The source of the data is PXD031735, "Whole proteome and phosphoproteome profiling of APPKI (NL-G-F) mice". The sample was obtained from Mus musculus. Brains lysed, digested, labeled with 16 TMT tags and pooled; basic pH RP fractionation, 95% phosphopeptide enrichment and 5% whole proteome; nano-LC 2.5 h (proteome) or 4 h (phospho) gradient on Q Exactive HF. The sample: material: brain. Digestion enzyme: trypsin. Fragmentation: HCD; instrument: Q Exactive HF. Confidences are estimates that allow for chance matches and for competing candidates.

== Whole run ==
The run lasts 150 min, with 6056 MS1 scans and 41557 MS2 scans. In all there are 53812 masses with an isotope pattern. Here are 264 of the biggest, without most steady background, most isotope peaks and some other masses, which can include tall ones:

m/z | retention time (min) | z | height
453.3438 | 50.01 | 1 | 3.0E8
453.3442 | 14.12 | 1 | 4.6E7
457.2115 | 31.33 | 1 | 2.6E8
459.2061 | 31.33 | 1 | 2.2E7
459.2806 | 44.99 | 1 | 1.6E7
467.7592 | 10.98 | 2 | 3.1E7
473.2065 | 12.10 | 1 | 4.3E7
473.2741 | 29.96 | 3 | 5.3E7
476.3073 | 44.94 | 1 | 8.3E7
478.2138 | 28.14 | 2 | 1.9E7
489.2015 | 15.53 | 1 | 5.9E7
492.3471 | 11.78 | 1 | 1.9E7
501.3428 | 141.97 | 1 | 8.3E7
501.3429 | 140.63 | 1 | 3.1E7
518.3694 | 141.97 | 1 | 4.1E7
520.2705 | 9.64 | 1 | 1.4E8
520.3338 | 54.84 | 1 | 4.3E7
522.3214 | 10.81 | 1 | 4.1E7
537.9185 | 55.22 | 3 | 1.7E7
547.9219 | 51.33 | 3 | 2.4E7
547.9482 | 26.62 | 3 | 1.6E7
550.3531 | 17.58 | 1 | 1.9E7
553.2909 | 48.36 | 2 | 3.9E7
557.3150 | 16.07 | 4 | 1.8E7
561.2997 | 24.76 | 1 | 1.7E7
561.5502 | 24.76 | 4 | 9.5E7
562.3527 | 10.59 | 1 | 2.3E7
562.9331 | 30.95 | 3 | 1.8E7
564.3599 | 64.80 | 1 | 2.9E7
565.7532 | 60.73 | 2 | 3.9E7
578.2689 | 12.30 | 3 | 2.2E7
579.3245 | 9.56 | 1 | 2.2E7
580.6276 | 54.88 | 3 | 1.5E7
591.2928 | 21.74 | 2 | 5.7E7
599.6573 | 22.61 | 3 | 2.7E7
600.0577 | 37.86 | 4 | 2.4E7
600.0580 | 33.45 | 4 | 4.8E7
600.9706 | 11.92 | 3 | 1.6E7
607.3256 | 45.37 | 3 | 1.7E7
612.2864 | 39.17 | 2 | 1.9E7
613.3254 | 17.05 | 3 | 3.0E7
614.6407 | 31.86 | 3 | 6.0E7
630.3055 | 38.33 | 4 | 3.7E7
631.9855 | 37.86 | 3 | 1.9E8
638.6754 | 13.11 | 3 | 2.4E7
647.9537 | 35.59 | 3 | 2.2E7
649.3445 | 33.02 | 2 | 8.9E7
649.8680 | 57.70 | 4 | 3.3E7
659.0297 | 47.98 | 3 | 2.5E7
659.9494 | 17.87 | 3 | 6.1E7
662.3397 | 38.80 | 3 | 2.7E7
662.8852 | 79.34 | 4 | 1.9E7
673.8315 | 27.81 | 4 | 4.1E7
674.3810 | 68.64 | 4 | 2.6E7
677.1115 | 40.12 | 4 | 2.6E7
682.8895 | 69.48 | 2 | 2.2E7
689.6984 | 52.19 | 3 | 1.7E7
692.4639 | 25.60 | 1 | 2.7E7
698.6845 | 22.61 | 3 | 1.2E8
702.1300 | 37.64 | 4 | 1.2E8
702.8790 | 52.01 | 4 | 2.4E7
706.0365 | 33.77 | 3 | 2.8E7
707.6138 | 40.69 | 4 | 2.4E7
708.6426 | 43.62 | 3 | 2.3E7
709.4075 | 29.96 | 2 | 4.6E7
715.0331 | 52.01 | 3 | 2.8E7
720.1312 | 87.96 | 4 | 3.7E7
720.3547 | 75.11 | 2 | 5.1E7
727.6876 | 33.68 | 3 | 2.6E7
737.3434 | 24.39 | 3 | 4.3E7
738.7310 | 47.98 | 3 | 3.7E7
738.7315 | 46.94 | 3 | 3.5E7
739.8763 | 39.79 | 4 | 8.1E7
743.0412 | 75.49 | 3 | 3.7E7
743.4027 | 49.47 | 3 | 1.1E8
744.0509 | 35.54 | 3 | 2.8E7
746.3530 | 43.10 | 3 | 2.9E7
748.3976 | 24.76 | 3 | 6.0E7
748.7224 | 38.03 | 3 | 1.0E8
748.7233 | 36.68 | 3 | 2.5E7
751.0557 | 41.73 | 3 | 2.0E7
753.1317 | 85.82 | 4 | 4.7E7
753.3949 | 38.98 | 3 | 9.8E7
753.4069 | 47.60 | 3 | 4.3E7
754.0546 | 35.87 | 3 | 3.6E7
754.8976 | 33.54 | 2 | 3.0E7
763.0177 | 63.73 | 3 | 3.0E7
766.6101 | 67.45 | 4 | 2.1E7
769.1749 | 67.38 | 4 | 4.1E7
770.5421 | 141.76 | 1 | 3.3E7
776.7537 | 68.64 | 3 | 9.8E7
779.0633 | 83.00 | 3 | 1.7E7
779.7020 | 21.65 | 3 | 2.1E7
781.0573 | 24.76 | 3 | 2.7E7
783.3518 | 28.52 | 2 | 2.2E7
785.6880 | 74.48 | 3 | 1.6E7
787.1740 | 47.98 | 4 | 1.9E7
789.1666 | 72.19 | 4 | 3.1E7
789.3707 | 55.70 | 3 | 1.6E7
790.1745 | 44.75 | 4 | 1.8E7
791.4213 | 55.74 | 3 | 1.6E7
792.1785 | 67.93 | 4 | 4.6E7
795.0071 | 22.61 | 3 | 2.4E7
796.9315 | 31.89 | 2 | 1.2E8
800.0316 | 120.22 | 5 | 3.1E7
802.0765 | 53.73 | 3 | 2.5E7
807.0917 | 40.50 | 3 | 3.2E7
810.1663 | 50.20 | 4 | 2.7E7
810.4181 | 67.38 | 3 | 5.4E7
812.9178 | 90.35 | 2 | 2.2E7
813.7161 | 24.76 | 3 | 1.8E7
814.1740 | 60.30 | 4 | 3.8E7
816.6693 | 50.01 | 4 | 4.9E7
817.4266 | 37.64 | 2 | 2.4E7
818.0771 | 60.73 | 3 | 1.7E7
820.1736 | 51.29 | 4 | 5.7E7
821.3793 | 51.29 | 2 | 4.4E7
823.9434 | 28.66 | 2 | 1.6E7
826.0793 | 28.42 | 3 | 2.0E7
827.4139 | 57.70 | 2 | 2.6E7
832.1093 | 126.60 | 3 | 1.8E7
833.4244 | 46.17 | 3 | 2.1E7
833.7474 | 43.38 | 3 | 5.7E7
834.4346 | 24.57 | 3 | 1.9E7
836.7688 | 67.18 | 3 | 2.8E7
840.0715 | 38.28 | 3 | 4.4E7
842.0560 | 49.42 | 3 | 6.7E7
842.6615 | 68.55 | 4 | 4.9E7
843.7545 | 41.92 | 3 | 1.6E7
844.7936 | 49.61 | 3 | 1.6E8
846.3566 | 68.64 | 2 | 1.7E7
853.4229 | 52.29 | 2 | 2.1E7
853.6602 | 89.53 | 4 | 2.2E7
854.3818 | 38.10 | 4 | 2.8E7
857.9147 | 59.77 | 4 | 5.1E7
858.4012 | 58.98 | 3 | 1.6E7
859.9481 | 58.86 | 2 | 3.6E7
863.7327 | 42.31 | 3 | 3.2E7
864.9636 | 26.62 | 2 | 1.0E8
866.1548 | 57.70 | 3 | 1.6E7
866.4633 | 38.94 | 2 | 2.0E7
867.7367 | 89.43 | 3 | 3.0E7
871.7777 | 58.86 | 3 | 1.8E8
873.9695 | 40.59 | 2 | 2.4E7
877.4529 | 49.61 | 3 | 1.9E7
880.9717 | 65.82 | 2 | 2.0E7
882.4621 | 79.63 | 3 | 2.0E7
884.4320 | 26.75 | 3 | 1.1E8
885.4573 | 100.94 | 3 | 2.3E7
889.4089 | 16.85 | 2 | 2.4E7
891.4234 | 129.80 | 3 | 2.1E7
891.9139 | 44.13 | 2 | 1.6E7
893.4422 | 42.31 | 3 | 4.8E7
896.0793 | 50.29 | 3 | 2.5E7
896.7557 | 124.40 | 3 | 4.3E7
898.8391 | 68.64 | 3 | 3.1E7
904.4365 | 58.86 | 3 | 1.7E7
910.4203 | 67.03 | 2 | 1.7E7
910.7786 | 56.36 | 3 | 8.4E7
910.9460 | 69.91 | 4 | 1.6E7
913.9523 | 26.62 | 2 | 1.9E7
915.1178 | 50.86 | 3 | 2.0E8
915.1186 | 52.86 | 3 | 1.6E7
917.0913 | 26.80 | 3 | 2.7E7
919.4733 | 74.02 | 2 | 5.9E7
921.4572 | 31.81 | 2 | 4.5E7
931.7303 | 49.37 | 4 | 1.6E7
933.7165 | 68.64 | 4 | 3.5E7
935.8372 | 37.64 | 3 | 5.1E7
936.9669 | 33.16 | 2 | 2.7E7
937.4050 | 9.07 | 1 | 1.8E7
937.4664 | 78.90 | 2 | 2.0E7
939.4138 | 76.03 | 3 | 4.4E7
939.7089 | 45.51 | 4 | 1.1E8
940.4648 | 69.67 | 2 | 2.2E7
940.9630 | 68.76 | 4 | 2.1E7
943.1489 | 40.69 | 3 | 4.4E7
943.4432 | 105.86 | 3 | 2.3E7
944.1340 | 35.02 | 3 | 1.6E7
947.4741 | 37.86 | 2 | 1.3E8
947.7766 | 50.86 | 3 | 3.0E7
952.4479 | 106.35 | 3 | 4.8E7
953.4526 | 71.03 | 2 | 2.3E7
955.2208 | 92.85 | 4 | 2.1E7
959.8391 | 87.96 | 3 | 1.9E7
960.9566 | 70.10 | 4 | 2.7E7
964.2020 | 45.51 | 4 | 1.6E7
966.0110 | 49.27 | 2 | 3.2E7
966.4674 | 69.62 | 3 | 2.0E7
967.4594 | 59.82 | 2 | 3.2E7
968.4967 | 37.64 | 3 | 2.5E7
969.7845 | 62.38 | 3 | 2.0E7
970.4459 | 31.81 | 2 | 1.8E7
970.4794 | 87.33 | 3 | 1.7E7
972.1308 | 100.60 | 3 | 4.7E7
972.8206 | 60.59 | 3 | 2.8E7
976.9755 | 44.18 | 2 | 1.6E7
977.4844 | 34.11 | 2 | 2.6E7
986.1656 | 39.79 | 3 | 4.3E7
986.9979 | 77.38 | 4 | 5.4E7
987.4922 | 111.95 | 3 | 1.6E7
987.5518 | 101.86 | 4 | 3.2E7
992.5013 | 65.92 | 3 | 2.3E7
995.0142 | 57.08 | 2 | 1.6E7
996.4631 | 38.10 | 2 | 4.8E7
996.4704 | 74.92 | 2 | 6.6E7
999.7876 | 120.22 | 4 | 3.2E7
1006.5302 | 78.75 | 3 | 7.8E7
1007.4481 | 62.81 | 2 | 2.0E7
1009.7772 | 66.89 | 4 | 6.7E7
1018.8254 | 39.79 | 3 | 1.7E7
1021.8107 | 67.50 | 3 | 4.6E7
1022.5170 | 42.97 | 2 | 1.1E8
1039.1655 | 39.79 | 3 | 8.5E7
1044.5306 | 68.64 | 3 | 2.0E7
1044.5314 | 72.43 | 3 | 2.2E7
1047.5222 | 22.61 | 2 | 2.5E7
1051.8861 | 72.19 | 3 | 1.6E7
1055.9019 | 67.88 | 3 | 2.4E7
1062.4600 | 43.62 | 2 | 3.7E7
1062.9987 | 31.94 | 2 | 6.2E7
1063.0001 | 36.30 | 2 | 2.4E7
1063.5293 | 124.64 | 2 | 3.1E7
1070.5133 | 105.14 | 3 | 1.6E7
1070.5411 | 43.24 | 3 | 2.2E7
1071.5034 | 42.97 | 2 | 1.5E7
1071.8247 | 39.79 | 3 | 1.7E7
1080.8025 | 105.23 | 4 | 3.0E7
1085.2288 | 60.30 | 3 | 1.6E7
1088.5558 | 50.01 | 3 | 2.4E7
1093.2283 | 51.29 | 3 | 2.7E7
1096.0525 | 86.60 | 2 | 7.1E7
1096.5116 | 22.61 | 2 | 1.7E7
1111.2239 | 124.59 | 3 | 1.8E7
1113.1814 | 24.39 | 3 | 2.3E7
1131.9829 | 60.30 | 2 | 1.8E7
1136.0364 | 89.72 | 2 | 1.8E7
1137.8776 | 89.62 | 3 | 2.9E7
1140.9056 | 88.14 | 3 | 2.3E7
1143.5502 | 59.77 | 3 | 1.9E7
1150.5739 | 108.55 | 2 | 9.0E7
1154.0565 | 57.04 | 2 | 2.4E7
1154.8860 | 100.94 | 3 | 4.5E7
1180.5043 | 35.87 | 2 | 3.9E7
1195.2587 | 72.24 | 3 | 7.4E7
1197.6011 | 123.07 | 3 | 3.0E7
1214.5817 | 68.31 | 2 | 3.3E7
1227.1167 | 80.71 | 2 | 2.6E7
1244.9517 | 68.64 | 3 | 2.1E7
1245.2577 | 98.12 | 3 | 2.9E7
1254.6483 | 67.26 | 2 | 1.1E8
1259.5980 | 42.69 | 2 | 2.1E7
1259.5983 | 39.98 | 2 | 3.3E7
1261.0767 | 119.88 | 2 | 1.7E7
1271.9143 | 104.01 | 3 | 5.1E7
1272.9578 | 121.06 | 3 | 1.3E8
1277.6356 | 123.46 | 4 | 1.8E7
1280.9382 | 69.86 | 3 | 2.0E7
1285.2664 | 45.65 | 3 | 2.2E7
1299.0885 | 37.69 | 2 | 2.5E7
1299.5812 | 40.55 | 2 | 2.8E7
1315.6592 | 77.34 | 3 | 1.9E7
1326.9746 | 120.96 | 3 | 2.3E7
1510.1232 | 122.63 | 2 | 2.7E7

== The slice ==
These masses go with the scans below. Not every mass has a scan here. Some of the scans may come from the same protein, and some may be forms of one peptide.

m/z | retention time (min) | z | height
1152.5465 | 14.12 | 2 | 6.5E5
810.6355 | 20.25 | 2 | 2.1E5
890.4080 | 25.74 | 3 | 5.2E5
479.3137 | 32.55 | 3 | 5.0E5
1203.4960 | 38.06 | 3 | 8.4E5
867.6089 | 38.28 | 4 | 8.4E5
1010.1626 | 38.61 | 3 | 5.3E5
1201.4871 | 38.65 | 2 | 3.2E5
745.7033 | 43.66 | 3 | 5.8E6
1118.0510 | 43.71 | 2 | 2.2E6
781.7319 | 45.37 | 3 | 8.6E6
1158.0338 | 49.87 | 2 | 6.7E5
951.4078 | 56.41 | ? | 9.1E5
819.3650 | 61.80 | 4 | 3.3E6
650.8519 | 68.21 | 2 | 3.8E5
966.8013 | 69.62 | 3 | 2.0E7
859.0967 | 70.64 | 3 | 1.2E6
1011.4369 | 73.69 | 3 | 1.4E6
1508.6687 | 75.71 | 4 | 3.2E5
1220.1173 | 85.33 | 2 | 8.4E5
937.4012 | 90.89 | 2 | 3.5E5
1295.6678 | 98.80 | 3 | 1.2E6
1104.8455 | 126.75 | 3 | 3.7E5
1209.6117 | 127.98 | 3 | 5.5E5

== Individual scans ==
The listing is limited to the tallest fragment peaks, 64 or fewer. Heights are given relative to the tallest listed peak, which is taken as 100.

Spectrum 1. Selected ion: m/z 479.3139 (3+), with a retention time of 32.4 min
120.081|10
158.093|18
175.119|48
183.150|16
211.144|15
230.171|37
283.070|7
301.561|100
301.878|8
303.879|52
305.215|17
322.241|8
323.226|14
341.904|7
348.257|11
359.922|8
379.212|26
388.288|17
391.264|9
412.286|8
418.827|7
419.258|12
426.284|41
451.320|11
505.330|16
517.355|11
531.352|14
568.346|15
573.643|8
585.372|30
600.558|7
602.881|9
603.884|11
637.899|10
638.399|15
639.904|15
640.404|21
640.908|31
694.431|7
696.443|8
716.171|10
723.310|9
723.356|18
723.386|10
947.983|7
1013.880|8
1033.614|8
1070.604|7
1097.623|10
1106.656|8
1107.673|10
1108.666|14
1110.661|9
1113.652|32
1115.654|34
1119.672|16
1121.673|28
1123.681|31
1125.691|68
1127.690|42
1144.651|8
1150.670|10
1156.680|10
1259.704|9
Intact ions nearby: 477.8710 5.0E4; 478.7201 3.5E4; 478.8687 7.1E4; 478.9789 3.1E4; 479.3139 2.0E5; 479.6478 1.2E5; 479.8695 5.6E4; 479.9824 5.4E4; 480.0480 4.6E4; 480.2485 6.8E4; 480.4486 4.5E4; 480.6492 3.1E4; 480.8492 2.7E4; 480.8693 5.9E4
Labelled peaks: 175.119: y1, 585.372: y5, 419.258: b1, 426.284: b2^2+, 531.352: b4^2+, 158.093: y1-NH3, 568.346: y5-NH3, 391.264: a1, 305.215: whole tag
Putative peptide: (+304.21)-NK(+304.21)PLISR (prob. 50%)

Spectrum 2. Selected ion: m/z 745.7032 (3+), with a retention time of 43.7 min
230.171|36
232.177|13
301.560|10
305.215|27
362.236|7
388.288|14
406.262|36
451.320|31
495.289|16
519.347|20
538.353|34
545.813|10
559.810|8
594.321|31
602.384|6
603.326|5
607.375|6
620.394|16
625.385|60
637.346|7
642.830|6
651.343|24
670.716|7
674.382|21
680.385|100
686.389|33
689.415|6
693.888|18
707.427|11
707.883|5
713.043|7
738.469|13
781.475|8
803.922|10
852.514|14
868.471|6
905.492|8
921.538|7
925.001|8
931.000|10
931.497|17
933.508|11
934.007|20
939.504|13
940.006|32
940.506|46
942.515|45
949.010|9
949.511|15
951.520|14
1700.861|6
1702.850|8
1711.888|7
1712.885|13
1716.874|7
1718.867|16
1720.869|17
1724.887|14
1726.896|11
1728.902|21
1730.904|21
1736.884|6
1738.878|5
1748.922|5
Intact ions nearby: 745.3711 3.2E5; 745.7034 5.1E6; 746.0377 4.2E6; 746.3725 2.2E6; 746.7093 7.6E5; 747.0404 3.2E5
Labelled peaks: 451.320: y1, 538.353: y2, 625.385: y3, 738.469: y4, 852.514: y5, 406.262: b1, 519.347: b2, 620.394: b3, 707.427: b4, 607.375: y3-H2O, 921.538: y6-H3PO4, 602.384: b3-H2O, 689.415: b4-H2O, 495.289: b7-H3PO4^2+, 559.810: b8-H3PO4^2+, 713.043: precursor-H3PO4^3+, 305.215: whole tag
Putative peptide: (+304.21)-TLTSGS(+79.97)RES(+79.97)NISSK(+304.21) (prob. 95%)

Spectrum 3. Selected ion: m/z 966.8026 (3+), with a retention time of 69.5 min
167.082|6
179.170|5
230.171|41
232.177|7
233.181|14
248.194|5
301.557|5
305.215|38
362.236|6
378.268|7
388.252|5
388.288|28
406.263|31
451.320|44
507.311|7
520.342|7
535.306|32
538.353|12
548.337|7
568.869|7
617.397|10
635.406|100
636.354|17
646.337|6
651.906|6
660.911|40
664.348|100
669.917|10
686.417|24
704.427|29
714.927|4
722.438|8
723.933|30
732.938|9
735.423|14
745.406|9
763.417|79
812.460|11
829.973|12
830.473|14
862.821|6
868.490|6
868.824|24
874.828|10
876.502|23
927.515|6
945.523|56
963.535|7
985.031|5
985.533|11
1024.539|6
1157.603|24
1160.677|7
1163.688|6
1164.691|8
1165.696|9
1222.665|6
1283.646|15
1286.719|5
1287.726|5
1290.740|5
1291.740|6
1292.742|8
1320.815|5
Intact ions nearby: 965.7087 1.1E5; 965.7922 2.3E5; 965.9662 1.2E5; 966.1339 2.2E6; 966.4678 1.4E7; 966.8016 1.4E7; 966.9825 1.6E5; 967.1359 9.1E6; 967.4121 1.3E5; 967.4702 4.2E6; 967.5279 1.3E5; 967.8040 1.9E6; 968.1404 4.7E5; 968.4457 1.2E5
Labelled peaks: nothing assigned
Putative peptide: unknown

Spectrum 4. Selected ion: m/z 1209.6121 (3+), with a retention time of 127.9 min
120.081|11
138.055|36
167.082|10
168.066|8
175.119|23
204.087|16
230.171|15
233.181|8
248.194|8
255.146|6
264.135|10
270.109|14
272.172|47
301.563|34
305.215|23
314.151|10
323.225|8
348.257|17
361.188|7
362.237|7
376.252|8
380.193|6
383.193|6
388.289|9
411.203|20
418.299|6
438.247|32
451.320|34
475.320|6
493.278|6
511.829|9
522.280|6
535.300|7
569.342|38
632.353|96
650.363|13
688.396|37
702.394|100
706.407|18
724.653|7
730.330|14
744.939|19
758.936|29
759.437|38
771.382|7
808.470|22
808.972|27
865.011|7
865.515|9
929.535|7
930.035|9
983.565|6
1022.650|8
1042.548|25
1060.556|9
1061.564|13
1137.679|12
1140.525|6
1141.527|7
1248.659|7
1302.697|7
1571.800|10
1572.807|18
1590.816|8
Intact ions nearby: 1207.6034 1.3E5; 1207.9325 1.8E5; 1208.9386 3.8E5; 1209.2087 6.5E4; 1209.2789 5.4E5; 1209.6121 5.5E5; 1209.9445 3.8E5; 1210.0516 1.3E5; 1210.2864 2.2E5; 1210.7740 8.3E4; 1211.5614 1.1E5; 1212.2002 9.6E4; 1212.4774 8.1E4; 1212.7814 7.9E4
Labelled peaks: 175.119: y1, 272.172: y2, 730.330: y6, 362.237: b1, 475.320: b2, 1022.650: b4, 511.829: b4^2+, 1137.679: b5, 569.342: b5^2+, 702.394: b7^2+, 758.936: b8^2+, 808.470: b9^2+, 865.011: b10^2+, 929.535: b11^2+, 255.146: y2-NH3, 438.247: y4-H3PO4, 535.300: y5-H3PO4, 632.353: y6-H3PO4, 1140.525: y10-H3PO4, 270.109: internal PGD, 380.193: internal EHI, 383.193: internal PGDL, 120.081: imm F, 305.215: whole tag, 759.437: b8^2+ iso1, 808.972: b9^2+ iso1, 865.515: b10^2+ iso1, 930.035: b11^2+ iso1, 1141.527: y10-H3PO4 iso1
Putative peptide: (+304.21)-GIK(+304.21)DDEHIVLEPGDLFPPFS(+79.97)PPPS(+79.97)PR at M+2 (prob. 99%)

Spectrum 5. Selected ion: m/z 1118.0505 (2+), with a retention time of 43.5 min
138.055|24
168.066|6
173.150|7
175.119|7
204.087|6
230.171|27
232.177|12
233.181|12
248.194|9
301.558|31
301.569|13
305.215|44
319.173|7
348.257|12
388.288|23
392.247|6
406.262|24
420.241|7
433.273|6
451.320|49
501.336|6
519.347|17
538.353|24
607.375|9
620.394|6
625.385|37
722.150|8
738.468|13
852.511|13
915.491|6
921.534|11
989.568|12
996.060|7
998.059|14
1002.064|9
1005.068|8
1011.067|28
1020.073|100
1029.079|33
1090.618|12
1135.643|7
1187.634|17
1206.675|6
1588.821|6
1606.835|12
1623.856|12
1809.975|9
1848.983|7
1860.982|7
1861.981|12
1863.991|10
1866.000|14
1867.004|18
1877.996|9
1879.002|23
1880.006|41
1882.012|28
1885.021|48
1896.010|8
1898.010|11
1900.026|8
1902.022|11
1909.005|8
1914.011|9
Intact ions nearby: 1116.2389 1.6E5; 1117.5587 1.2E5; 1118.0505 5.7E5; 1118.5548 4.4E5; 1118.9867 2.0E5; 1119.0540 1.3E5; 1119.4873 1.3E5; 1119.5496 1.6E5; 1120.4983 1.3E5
Same neutral mass as scan 2, in a different charge state and at about the same time. A modification may sit on another residue here, which would move the fragments between the two sites. Shared peaks include that scan's b1, b2, b3, y1, y2, y3, y4 and y5.
Labelled peaks: 451.320: y1, 538.353: y2, 625.385: y3, 738.468: y4, 852.511: y5, 406.262: b1, 519.347: b2, 620.394: b3, 607.375: y3-H2O, 921.534: y6-H3PO4, 1206.675: y8-H3PO4, 501.336: b2-H2O, 989.568: b7-H3PO4, 305.215: whole tag
Putative peptide: (+304.21)-TLTS(+79.97)GSRES(+79.97)NISSK(+304.21) (prob. 70%); alternatively (+304.21)-TLTSGS(+79.97)RES(+79.97)NISSK(+304.21) (prob. 25%)
The doubt is over which residue is modified.

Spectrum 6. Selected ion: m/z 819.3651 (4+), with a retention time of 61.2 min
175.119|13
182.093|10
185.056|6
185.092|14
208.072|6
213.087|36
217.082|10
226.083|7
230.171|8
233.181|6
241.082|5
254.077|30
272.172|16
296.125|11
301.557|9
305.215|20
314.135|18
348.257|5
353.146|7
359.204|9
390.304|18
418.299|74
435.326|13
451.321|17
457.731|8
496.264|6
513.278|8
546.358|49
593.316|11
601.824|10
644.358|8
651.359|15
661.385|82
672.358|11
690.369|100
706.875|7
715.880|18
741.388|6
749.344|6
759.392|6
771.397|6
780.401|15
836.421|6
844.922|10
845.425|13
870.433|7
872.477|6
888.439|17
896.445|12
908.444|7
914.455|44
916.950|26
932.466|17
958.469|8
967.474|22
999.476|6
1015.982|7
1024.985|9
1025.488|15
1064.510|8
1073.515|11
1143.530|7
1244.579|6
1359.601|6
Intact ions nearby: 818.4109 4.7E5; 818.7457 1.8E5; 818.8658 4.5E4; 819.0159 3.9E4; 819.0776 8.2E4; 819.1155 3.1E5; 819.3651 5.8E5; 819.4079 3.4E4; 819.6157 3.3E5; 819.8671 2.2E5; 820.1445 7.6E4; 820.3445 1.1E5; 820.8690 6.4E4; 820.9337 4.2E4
Labelled peaks: 175.119: y1, 272.172: y2, 359.204: y3, 496.264: y4, 593.316: y5, 690.369: y6, 418.299: b1, 546.358: b2, 661.385: b3, 672.358: y6-H2O, 759.392: y7-H3PO4, 872.477: y8-H3PO4, 601.824: y11-H3PO4^2+, 651.359: y12-H3PO4^2+, 715.880: y13-H3PO4^2+, 780.401: y14-H3PO4^2+, 844.922: y15-H3PO4^2+, 888.439: y16-H3PO4^2+, 916.950: y17-H3PO4^2+, 967.474: y18-H3PO4^2+, 1024.985: y19-H3PO4^2+, 1073.515: y20-H3PO4^2+, 644.358: b3-NH3, 932.466: b6-H3PO4, 390.304: a1, 185.092: internal SP, 213.087: internal DP, 217.082: internal DT, 296.125: internal PDT-H2O, 314.135: internal PDT, 305.215: whole tag, 845.425: y15-H3PO4^2+ iso1, 1025.488: y19-H3PO4^2+ iso1
Putative peptide: (+304.21)-LQDSS(+79.97)DPDTGSEEEVSSRLS(+79.97)PPHSPR at M+1 (prob. 50%); alternatively (+304.21)-LQDS(+79.97)SDPDTGSEEEVSSRLS(+79.97)PPHSPR at M+1 (prob. 45%)
The doubt is over which residue is modified.

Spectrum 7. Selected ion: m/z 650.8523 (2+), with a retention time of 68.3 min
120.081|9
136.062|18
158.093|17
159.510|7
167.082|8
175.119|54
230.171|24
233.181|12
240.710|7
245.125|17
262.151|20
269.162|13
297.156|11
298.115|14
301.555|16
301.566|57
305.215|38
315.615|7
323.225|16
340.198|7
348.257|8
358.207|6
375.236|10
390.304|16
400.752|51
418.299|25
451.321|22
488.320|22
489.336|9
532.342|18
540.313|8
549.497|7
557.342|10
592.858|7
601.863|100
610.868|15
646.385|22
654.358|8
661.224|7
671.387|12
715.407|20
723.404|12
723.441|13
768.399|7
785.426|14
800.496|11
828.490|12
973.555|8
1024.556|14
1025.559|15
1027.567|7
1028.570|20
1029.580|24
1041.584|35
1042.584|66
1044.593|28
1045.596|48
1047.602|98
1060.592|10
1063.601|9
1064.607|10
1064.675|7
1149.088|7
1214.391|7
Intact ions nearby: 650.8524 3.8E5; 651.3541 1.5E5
Labelled peaks: 175.119: y1, 262.151: y2, 375.236: y3, 488.320: y4, 418.299: b1, 532.342: b2, 646.385: b3, 158.093: y1-NH3, 245.125: y2-NH3, 358.207: y3-NH3, 557.342: y5-H3PO4, 671.387: y6-H3PO4, 785.426: y7-H3PO4, 715.407: b4-H3PO4, 828.490: b5-H3PO4, 390.304: a1, 601.863: precursor-H3PO4^2+, 305.215: whole tag
Putative peptide: (+304.21)-LNNS(+79.97)LLSR (prob. 99%)

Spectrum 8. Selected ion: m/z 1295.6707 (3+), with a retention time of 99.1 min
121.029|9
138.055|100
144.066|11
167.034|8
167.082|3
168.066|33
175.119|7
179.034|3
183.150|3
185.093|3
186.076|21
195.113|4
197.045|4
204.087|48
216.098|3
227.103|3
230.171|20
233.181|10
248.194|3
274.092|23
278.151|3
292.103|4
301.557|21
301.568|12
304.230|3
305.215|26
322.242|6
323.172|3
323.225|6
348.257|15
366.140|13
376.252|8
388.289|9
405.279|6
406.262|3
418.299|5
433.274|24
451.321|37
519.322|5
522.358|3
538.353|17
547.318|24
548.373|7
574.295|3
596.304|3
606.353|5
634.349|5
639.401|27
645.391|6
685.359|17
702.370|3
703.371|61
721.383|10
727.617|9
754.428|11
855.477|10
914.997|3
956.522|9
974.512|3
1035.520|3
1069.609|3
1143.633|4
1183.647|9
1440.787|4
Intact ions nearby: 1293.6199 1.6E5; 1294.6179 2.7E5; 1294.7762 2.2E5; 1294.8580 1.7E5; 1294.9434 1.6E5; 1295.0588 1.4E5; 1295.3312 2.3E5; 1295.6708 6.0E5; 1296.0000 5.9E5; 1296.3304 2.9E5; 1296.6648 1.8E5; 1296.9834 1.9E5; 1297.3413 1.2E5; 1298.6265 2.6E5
Labelled peaks: 451.321: y1, 538.353: y2, 639.401: y3, 754.428: y4, 855.477: y5, 956.522: y6, 1069.609: y7, 1183.647: y8, 1440.787: y11, 433.274: b1, 547.318: b2, 634.349: b3, 721.383: b4, 703.371: b4-H2O, 405.279: a1, 519.322: a2, 606.353: a3, 305.215: whole tag
Putative peptide: (+304.21)-QNSSPPS(+79.97)SLNK(+304.21)NNSAIDSGINLTTDTSK(+304.21) at M+2 (prob. 25%); alternatively (+304.21)-QNSS(+79.97)PPSSLNK(+304.21)NNSAIDSGINLTTDTSK(+304.21) at M+2 (prob. 20%); alternatively (+304.21)-QNSSPPSS(+79.97)LNK(+304.21)NNSAIDSGINLTTDTSK(+304.21) at M+2 (prob. 20%); alternatively (+304.21)-QNSSPPSSLNK(+304.21)NNS(+79.97)AIDSGINLTTDTSK(+304.21) at M+2 (prob. 15%)
The doubt is over which residue is modified.

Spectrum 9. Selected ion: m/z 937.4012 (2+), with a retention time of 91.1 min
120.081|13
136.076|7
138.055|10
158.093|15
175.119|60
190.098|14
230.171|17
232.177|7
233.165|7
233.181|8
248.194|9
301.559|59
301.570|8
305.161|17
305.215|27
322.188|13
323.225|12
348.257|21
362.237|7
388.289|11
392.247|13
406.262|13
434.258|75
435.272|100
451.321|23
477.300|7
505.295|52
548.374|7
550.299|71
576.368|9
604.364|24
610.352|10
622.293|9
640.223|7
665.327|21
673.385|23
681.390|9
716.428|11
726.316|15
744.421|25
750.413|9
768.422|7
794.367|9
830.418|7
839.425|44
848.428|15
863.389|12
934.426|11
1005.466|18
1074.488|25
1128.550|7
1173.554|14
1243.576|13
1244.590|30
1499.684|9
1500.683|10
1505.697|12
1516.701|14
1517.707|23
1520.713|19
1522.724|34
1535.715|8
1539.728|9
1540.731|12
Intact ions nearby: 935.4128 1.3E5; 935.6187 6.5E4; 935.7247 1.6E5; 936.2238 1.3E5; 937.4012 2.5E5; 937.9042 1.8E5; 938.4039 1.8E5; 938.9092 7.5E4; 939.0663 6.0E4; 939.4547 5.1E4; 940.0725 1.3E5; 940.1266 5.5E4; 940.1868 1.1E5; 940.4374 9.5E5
Labelled peaks: 175.119: y1, 322.188: y2, 435.272: y3, 550.299: y4, 665.327: y5, 794.367: y6, 434.258: b1, 505.295: b2, 604.364: b3, 158.093: y1-NH3, 305.161: y2-NH3, 863.389: y7-H3PO4, 934.426: y8-H3PO4, 1005.466: y9-H3PO4, 673.385: b4-H3PO4, 744.421: b5-H3PO4, 406.262: a1, 477.300: a2, 576.368: a3, 120.081: imm F, 305.215: whole tag
Putative peptide: (+304.21)-EAVS(+79.97)AAS(+79.97)EDDIFR (prob. 99%)

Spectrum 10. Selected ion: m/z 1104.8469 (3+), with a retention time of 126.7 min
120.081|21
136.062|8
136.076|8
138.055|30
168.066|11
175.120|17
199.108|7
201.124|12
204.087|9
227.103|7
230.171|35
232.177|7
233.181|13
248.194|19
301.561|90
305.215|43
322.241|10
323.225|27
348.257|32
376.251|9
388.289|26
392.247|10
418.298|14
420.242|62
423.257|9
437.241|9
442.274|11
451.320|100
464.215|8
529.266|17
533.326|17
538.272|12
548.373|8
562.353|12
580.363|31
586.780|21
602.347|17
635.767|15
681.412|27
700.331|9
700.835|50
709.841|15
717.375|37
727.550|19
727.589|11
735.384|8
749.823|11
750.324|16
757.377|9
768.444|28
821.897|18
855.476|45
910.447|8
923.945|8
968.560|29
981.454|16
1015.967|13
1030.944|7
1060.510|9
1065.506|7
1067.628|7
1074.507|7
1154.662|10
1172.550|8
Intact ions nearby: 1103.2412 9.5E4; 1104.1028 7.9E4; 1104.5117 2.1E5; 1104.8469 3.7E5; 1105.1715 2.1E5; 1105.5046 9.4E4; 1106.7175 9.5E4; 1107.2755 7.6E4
Labelled peaks: 451.320: y1, 580.363: y2, 681.412: y3, 768.444: y4, 855.476: y5, 968.560: y6, 1067.628: y7, 1154.662: y8, 420.242: b1, 533.326: b2, 700.331: b3, 562.353: y2-H2O, 602.347: b3-H3PO4, 717.375: b4-H3PO4, 437.241: b5-H3PO4^2+, 635.767: b8-H3PO4^2+, 749.823: b10-H3PO4^2+, 392.247: a1, 201.124: internal IS, 120.081: imm F, 305.215: whole tag, 750.324: b10-H3PO4^2+ iso1
Putative peptide: (+304.21)-DLS(+79.97)DRS(+79.97)N(+0.98)DIDLEGFDSVISSTEK(+304.21) at M+1 (prob. 90%)

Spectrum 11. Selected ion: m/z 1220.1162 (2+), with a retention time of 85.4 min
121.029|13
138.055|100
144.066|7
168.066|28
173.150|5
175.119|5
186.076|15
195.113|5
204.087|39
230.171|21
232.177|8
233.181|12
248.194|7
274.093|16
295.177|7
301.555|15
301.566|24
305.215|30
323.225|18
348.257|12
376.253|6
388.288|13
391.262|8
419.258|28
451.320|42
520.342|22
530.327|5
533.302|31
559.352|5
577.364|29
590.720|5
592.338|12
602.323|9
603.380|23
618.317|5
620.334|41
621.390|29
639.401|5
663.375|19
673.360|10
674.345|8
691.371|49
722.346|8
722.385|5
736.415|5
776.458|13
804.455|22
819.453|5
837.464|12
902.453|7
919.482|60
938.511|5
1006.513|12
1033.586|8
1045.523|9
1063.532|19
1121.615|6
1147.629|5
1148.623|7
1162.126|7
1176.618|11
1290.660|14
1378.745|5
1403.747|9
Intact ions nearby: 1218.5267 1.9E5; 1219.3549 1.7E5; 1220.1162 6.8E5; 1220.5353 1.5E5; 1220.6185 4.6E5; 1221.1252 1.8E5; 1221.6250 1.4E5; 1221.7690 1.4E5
Labelled peaks: 451.320: y1, 618.317: y2, 419.258: b1, 533.302: b2, 620.334: b3, 691.371: b4, 804.455: b5, 919.482: b6, 1006.513: b7, 1063.532: b8, 1176.618: b9, 1290.660: b10, 1403.747: b11, 520.342: y2-H3PO4, 621.390: y3-H3PO4, 736.415: y4-H3PO4, 837.464: y5-H3PO4, 938.511: y6-H3PO4, 602.323: b3-H2O, 673.360: b4-H2O, 674.345: b4-NH3, 902.453: b6-NH3, 1045.523: b8-H2O, 391.262: a1, 592.338: a3, 663.375: a4, 776.458: a5, 1148.623: a9, 305.215: whole tag
Putative peptide: (+304.21)-NNSAIDSGINLTTDTS(+79.97)K(+304.21) (prob. 99%)

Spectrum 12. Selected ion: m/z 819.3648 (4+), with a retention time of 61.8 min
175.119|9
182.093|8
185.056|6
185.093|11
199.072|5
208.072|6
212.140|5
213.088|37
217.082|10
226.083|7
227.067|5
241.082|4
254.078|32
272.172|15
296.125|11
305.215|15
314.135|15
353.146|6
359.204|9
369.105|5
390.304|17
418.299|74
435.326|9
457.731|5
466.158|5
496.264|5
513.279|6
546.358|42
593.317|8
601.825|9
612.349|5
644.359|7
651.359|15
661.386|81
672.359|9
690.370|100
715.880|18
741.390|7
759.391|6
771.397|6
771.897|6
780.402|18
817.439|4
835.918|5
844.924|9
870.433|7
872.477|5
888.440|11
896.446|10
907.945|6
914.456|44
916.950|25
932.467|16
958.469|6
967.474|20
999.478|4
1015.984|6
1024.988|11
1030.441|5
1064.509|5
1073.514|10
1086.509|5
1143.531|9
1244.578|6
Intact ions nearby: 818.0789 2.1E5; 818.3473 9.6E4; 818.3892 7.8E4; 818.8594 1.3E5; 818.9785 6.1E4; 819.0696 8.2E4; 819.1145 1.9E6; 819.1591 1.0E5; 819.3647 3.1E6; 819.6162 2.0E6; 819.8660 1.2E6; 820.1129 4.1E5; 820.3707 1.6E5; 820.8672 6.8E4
Labelled peaks: 175.119: y1, 272.172: y2, 359.204: y3, 496.264: y4, 593.317: y5, 690.370: y6, 418.299: b1, 546.358: b2, 661.386: b3, 1030.441: b6, 672.359: y6-H2O, 759.391: y7-H3PO4, 872.477: y8-H3PO4, 601.825: y11-H3PO4^2+, 651.359: y12-H3PO4^2+, 715.880: y13-H3PO4^2+, 780.402: y14-H3PO4^2+, 844.924: y15-H3PO4^2+, 888.440: y16-H3PO4^2+, 916.950: y17-H3PO4^2+, 967.474: y18-H3PO4^2+, 1024.988: y19-H3PO4^2+, 1073.514: y20-H3PO4^2+, 644.359: b3-NH3, 817.439: b5-H3PO4, 932.467: b6-H3PO4, 390.304: a1, 185.093: internal SP, 199.072: internal DT-H2O, 213.088: internal DP, 217.082: internal DT, 296.125: internal PDT-H2O, 314.135: internal PDT, 305.215: whole tag
Putative peptide: (+304.21)-LQDSS(+79.97)DPDTGSEEEVSSRLS(+79.97)PPHSPR at M+1 (prob. 50%); alternatively (+304.21)-LQDS(+79.97)SDPDTGSEEEVSSRLS(+79.97)PPHSPR at M+1 (prob. 45%)
The doubt is over which residue is modified.

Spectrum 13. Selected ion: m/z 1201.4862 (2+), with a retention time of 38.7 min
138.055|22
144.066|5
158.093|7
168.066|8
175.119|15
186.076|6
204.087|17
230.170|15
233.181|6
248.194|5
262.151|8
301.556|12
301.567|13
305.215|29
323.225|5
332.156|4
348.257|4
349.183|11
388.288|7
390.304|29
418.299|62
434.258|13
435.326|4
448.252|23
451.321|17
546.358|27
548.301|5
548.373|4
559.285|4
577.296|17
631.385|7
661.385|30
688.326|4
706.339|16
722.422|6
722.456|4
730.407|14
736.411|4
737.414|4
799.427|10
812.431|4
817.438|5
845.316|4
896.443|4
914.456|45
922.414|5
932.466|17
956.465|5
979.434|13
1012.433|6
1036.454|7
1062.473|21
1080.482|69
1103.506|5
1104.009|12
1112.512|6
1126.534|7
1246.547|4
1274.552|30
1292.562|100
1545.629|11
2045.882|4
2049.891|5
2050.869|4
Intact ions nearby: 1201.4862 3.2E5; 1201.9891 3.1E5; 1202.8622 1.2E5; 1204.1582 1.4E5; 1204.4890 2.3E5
Labelled peaks: 175.119: y1, 262.151: y2, 349.183: y3, 448.252: y4, 577.296: y5, 706.339: y6, 922.414: y8, 979.434: y9, 1080.482: y10, 1292.562: y12, 418.299: b1, 546.358: b2, 661.385: b3, 158.093: y1-NH3, 332.156: y3-NH3, 559.285: y5-H2O, 688.326: y6-H2O, 1062.473: y10-H2O, 1274.552: y12-H2O, 730.407: b4-H3PO4, 1012.433: b6-H3PO4, 390.304: a1, 305.215: whole tag
Putative peptide: (+304.21)-LQDS(+79.97)S(+79.97)DPDTGSEEEVSSR (prob. 50%); alternatively (+304.21)-LQDS(+79.97)SDPDT(+79.97)GSEEEVSSR (prob. 40%); alternatively (+304.21)-LQDSS(+79.97)DPDT(+79.97)GSEEEVSSR (prob. 10%)
The doubt is over which residue is modified.

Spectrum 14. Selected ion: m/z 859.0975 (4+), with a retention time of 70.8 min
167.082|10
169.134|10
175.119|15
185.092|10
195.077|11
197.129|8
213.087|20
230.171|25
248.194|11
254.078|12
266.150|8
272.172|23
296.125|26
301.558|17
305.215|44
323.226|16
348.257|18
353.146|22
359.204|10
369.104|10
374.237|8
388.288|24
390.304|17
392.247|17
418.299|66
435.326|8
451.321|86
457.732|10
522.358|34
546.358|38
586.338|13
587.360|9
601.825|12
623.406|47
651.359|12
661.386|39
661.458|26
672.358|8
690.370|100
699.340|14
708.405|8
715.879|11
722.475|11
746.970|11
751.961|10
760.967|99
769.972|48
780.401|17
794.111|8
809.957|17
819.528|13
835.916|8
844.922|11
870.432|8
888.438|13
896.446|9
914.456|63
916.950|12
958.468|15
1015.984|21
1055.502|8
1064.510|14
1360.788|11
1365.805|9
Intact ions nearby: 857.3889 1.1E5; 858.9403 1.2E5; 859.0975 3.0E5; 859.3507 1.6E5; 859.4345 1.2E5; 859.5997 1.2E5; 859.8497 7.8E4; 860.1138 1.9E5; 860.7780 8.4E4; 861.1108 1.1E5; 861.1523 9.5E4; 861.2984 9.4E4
Labelled peaks: 175.119: y1, 272.172: y2, 359.204: y3, 690.370: y6, 418.299: b1, 546.358: b2, 661.386: b3, 672.358: y6-H2O, 601.825: y11-H3PO4^2+, 651.359: y12-H3PO4^2+, 715.879: y13-H3PO4^2+, 780.401: y14-H3PO4^2+, 844.922: y15-H3PO4^2+, 888.438: y16-H3PO4^2+, 916.950: y17-H3PO4^2+, 390.304: a1, 305.215: whole tag
Putative peptide: (+304.21)-LQDS(+79.97)S(+79.97)DPDT(+79.97)GSEEEVSSRLS(+79.97)PPHSPR (prob. 70%); alternatively (+304.21)-LQDS(+79.97)S(+79.97)DPDT(+79.97)GSEEEVSS(+79.97)RLSPPHSPR (prob. 10%); alternatively (+304.21)-LQDS(+79.97)S(+79.97)DPDT(+79.97)GSEEEVS(+79.97)SRLSPPHSPR (prob. 10%)
The doubt is over which residue is modified.

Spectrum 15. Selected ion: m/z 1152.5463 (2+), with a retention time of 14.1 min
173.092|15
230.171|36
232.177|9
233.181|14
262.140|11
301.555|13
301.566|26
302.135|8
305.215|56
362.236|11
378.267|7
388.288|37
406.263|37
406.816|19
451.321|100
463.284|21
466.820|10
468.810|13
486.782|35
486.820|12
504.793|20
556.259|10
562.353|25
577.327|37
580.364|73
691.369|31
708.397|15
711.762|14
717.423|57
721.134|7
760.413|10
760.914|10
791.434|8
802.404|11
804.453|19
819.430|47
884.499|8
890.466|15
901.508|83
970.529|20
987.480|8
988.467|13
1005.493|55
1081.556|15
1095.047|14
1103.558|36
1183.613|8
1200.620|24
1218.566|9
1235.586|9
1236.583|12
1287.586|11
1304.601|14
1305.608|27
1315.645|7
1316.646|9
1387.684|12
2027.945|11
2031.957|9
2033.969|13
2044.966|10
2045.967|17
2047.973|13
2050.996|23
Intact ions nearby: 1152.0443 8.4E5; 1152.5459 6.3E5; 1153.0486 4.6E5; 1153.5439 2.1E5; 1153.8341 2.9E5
Labelled peaks: 451.321: y1, 580.364: y2, 717.423: y3, 804.453: y4, 901.508: y5, 406.263: b1, 463.284: b2, 577.327: b3, 691.369: b4, 819.430: b5, 890.466: b6, 1005.493: b7, 1235.586: b9, 562.353: y2-H2O, 970.529: y6-H3PO4, 1200.620: y8-H3PO4, 1315.645: y9-H3PO4, 802.404: b5-NH3, 987.480: b7-H2O, 988.467: b7-NH3, 1218.566: b9-NH3, 1304.601: b10-H3PO4, 378.267: a1, 791.434: a5, 305.215: whole tag, 1236.583: b9 iso1, 1305.608: b10-H3PO4 iso1, 1316.646: y9-H3PO4 iso1
Putative peptide: (+304.21)-TGNNQADTES(+79.97)PSHEK(+304.21) at M+1 (prob. 99%)

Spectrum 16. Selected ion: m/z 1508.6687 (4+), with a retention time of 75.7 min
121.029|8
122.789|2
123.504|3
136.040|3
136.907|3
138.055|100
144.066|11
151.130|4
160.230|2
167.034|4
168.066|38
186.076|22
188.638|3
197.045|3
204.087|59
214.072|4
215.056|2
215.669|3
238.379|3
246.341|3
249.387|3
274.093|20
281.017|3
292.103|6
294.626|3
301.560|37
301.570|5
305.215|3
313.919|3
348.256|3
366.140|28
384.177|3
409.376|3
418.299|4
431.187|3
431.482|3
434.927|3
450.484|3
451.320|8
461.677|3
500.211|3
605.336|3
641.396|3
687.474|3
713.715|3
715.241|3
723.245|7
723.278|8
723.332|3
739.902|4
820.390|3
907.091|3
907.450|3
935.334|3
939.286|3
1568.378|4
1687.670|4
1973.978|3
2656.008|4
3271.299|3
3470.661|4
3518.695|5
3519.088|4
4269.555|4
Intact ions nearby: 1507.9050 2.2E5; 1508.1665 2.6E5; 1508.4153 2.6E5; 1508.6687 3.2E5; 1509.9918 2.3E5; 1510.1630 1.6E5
Labelled peaks: nothing assigned
Putative peptide: not identified

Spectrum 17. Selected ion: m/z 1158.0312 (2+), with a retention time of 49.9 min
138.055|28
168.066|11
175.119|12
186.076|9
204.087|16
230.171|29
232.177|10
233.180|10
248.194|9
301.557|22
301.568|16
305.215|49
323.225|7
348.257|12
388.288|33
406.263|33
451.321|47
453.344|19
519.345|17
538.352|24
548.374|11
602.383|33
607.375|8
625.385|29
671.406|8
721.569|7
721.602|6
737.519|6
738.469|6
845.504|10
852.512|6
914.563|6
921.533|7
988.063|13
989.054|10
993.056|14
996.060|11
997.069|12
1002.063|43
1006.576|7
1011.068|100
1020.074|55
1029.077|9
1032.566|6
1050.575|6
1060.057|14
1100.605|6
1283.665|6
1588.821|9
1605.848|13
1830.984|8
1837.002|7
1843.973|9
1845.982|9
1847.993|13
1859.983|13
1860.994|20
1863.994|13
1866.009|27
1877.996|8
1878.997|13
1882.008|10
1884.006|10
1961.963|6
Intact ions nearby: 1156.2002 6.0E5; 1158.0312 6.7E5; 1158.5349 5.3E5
Labelled peaks: 451.321: y1, 538.352: y2, 625.385: y3, 738.469: y4, 852.512: y5, 406.263: b1, 519.345: b2, 607.375: y3-H2O, 921.533: y6-H3PO4, 1050.575: y7-H3PO4, 602.383: b3-H3PO4, 305.215: whole tag
Putative peptide: (+304.21)-TLT(+79.97)SGS(+79.97)RES(+79.97)NISSK(+304.21) (prob. 40%); alternatively (+304.21)-TLT(+79.97)S(+79.97)GSRES(+79.97)NISSK(+304.21) (prob. 40%); alternatively (+304.21)-TLTS(+79.97)GS(+79.97)RES(+79.97)NISSK(+304.21) (prob. 15%)
The doubt is over which residue is modified.

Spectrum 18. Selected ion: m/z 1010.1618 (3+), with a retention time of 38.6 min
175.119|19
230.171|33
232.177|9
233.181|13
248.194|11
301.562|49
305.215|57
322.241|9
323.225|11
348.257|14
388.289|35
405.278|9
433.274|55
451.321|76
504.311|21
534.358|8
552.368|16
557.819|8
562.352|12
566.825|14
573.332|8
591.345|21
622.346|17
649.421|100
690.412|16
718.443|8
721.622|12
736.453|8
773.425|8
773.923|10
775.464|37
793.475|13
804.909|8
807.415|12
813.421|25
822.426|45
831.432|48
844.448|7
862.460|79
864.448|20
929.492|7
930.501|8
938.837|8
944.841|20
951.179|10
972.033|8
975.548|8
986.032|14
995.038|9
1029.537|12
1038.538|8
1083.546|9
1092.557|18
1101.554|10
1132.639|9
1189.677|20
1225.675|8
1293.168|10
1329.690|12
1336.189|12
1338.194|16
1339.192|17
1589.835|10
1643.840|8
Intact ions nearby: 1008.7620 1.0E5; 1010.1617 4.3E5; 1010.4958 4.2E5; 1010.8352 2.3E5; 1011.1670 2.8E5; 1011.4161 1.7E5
Labelled peaks: 451.321: y1, 552.368: y2, 649.421: y3, 433.274: b1, 504.311: b2, 591.345: b3, 690.412: b4, 862.460: b6, 534.358: y2-H2O, 718.443: y4-H3PO4, 775.464: y5-H3PO4, 975.548: y7-H3PO4, 1189.677: y9-H3PO4, 1589.835: y13-H3PO4, 573.332: b3-H2O, 844.448: b6-H2O, 622.346: b9-H3PO4^2+, 1643.840: b13-H3PO4, 822.426: b13-H3PO4^2+, 929.492: b15-H3PO4^2+, 1029.537: b17-H3PO4^2+, 405.278: a1, 305.215: whole tag
Putative peptide: (+304.21)-QASVGDRRS(+79.97)PSTDITAEGS(+79.97)PTK(+304.21) (prob. 90%); alternatively (+304.21)-QASVGDRRS(+79.97)PSTDIT(+79.97)AEGSPTK(+304.21) (prob. 5%)
The doubt is over which residue is modified.

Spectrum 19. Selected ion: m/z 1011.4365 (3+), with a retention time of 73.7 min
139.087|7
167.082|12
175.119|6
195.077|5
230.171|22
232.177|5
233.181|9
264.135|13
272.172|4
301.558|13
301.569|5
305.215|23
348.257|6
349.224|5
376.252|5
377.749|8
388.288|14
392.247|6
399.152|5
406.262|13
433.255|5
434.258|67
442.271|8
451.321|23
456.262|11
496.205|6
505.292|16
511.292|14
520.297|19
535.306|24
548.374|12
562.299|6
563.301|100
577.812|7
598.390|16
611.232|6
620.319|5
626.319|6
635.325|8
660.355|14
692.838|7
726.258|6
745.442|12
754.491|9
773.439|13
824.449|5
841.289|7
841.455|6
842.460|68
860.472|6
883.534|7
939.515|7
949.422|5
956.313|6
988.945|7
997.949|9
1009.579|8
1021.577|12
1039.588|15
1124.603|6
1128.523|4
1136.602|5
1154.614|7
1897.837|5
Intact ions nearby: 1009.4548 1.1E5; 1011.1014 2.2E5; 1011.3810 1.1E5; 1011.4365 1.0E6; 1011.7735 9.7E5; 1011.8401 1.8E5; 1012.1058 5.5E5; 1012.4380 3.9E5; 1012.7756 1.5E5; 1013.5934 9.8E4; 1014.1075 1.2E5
Labelled peaks: 451.321: y1, 598.390: y2, 754.491: y3, 377.749: y3^2+, 883.534: y4, 442.271: y4^2+, 434.258: b1, 563.301: b2, 660.355: b3, 773.439: b4, 1039.588: y6-H3PO4, 520.297: y6-H3PO4^2+, 1154.614: y7-H3PO4, 577.812: y7-H3PO4^2+, 635.325: y8-H3PO4^2+, 692.838: y9-H3PO4^2+, 1897.837: y14-H3PO4, 949.422: y14-H3PO4^2+, 997.949: y15-H3PO4^2+, 842.460: b5-H3PO4, 939.515: b6-H3PO4, 406.262: a1, 535.306: a2, 745.442: a4, 399.152: internal PGED, 496.205: internal PPGED, 611.232: internal PPGEDD, 305.215: whole tag
Putative peptide: (+304.21)-EEPIS(+79.97)PPGEDDDDDSS(+79.97)ERFK(+304.21) (prob. 55%); alternatively (+304.21)-EEPIS(+79.97)PPGEDDDDDS(+79.97)SERFK(+304.21) (prob. 45%)
The doubt is over which residue is modified.

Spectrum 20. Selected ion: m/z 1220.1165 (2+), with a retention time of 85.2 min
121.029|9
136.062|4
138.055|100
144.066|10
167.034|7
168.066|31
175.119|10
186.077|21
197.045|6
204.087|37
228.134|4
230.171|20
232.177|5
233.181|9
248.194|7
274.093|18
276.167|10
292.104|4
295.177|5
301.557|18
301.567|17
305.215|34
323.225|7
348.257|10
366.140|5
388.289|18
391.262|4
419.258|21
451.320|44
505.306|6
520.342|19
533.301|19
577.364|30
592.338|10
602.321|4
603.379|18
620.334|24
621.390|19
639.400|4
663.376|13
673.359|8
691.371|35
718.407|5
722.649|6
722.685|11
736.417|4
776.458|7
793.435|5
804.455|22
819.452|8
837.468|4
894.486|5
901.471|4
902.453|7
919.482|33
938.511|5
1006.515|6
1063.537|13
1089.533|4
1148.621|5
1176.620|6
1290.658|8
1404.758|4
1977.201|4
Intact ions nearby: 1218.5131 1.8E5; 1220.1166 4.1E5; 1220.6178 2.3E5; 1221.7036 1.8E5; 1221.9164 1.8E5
The same precursor as scan 11 and at about the same time. The peaks in common include scan 11's b4, b5, b6, b7, b8, b9, b10 and y1.
Labelled peaks: 451.320: y1, 419.258: b1, 533.301: b2, 620.334: b3, 691.371: b4, 804.455: b5, 919.482: b6, 1006.515: b7, 1063.537: b8, 1176.620: b9, 1290.658: b10, 520.342: y2-H3PO4, 621.390: y3-H3PO4, 736.417: y4-H3PO4, 837.468: y5-H3PO4, 938.511: y6-H3PO4, 602.321: b3-H2O, 673.359: b4-H2O, 901.471: b6-H2O, 902.453: b6-NH3, 391.262: a1, 505.306: a2, 592.338: a3, 663.376: a4, 776.458: a5, 1148.621: a9, 305.215: whole tag
Putative peptide: (+304.21)-NNSAIDSGINLTTDTS(+79.97)K(+304.21) (prob. 98%)

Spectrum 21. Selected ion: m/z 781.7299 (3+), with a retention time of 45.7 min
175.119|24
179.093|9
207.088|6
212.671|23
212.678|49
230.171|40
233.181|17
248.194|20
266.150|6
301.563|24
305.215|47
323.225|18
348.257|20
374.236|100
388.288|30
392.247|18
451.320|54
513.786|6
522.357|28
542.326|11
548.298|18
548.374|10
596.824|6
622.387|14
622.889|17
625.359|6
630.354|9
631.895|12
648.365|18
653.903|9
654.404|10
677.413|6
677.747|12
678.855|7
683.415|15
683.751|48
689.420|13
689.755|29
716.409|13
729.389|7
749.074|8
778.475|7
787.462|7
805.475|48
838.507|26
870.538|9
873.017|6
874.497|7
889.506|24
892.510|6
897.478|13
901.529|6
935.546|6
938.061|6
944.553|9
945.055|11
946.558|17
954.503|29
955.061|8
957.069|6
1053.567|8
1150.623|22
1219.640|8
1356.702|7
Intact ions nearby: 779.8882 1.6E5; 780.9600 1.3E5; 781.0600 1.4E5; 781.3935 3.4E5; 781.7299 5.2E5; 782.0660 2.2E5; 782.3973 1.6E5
Labelled peaks: 175.119: y1, 729.389: y7, 897.478: y9, 954.503: y10, 1053.567: y11, 1150.623: y12, 648.365: b4, 889.506: b6, 513.786: b7^2+, 1219.640: y13-H3PO4, 1356.702: y14-H3PO4, 678.855: y14-H3PO4^2+, 630.354: b4-H2O, 548.298: b8-H3PO4^2+, 596.824: b9-H3PO4^2+, 749.074: precursor-H3PO4^3+, 305.215: whole tag
Putative peptide: (+304.21)-GQGTLQHS(+79.97)PVGPAGPASIER (prob. 90%)

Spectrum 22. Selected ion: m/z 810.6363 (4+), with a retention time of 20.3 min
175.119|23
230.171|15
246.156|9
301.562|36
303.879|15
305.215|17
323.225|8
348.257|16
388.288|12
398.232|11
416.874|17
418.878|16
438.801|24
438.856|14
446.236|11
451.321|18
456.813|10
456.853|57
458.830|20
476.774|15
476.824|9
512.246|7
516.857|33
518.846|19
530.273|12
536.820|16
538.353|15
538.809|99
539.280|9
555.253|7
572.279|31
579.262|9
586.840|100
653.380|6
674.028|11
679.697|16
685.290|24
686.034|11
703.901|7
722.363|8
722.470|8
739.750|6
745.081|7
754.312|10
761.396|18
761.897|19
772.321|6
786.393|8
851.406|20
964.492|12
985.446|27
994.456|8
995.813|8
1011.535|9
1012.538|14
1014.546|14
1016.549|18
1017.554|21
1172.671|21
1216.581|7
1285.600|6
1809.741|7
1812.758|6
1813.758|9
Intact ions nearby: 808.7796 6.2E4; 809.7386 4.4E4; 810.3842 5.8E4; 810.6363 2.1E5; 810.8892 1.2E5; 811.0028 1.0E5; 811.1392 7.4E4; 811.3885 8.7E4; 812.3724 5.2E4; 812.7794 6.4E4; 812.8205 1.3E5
Labelled peaks: 175.119: y1, 572.279: y5, 1172.671: y8, 586.840: y8^2+, 722.363: b5, 851.406: b6, 964.492: b7, 1216.581: b9, 555.253: y5-NH3, 1285.600: b10-H3PO4, 985.446: b16-H3PO4^2+, 685.290: internal PRDNSD, 305.215: whole tag
Putative peptide: (+304.21)-GGSSEELHDS(+79.97)PRDNSDPAK(+304.21)PGNER (prob. 80%); alternatively (+304.21)-GGSSEELHDSPRDNS(+79.97)DPAK(+304.21)PGNER (prob. 5%)
The doubt is over which residue is modified.

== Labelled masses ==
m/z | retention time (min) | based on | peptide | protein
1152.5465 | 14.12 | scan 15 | (+304.21)-TGNNQADTES(+79.97)PSHEK(+304.21) at M+1 | Cacna1c
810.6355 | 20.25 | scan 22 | (+304.21)-GGSSEELHDS(+79.97)PRDNSDPAK(+304.21)PGNER (site uncertain) | Hdgfl2
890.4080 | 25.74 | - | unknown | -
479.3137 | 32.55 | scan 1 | (+304.21)-NK(+304.21)PLISR (uncertain) | Atp2b2 (or a close relative), if the peptide is right
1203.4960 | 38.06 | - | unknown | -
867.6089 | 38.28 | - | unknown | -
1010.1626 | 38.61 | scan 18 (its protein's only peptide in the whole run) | (+304.21)-QASVGDRRS(+79.97)PSTDITAEGS(+79.97)PTK(+304.21) (site uncertain) | Kcnq5 (rests on one peptide)
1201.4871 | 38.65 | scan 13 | (+304.21)-LQDS(+79.97)S(+79.97)DPDTGSEEEVSSR (site uncertain) | Arhgef2
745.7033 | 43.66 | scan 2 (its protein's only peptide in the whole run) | (+304.21)-TLTSGS(+79.97)RES(+79.97)NISSK(+304.21) | Kctd16 (rests on one peptide)
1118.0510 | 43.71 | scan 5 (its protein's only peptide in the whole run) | (+304.21)-TLTS(+79.97)GSRES(+79.97)NISSK(+304.21) (site uncertain) | Kctd16 (rests on one peptide)
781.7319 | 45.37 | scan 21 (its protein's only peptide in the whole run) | (+304.21)-GQGTLQHS(+79.97)PVGPAGPASIER | Cstf2 (rests on one peptide)
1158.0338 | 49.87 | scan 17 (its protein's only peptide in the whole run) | (+304.21)-TLT(+79.97)SGS(+79.97)RES(+79.97)NISSK(+304.21) (site uncertain) | Kctd16 (rests on one peptide)
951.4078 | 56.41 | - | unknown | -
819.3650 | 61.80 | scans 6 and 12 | (+304.21)-LQDSS(+79.97)DPDTGSEEEVSSRLS(+79.97)PPHSPR at M+1 (site uncertain) | Arhgef2
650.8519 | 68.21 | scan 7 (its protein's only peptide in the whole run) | (+304.21)-LNNS(+79.97)LLSR | Hrh2 (rests on one peptide)
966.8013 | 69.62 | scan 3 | unknown | -
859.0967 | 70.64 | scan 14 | (+304.21)-LQDS(+79.97)S(+79.97)DPDT(+79.97)GSEEEVSSRLS(+79.97)PPHSPR (site uncertain) | Arhgef2
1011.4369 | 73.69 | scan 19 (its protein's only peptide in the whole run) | (+304.21)-EEPIS(+79.97)PPGEDDDDDSS(+79.97)ERFK(+304.21) (site uncertain) | Grm1 (rests on one peptide)
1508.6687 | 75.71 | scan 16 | unknown | -
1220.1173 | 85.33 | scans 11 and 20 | (+304.21)-NNSAIDSGINLTTDTS(+79.97)K(+304.21) | Atp2b2
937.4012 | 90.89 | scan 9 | (+304.21)-EAVS(+79.97)AAS(+79.97)EDDIFR | Cacna1c
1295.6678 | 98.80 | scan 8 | (+304.21)-QNSSPPS(+79.97)SLNK(+304.21)NNSAIDSGINLTTDTSK(+304.21) at M+2 (only a guess) | Atp2b2, if the peptide is right
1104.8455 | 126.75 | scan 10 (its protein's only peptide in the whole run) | (+304.21)-DLS(+79.97)DRS(+79.97)N(+0.98)DIDLEGFDSVISSTEK(+304.21) at M+1 | Sh3kbp1 (rests on one peptide)
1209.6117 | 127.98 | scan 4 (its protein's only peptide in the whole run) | (+304.21)-GIK(+304.21)DDEHIVLEPGDLFPPFS(+79.97)PPPS(+79.97)PR at M+2 | Tmem94 (rests on one peptide)

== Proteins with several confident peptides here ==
- Scans 6, 12, 13 and 14: 2 peptides of Rho guanine nucleotide exchange factor 2 (Arhgef2, Q60875). These scans cover residues 936-961 of its 985 residues.
- Scans 9 and 15: 2 peptides of Voltage-dependent L-type calcium channel subunit alpha-1C (Cacna1c, Q01815). These scans cover residues 1685-1697 and 1733-1747 of its 2139 residues.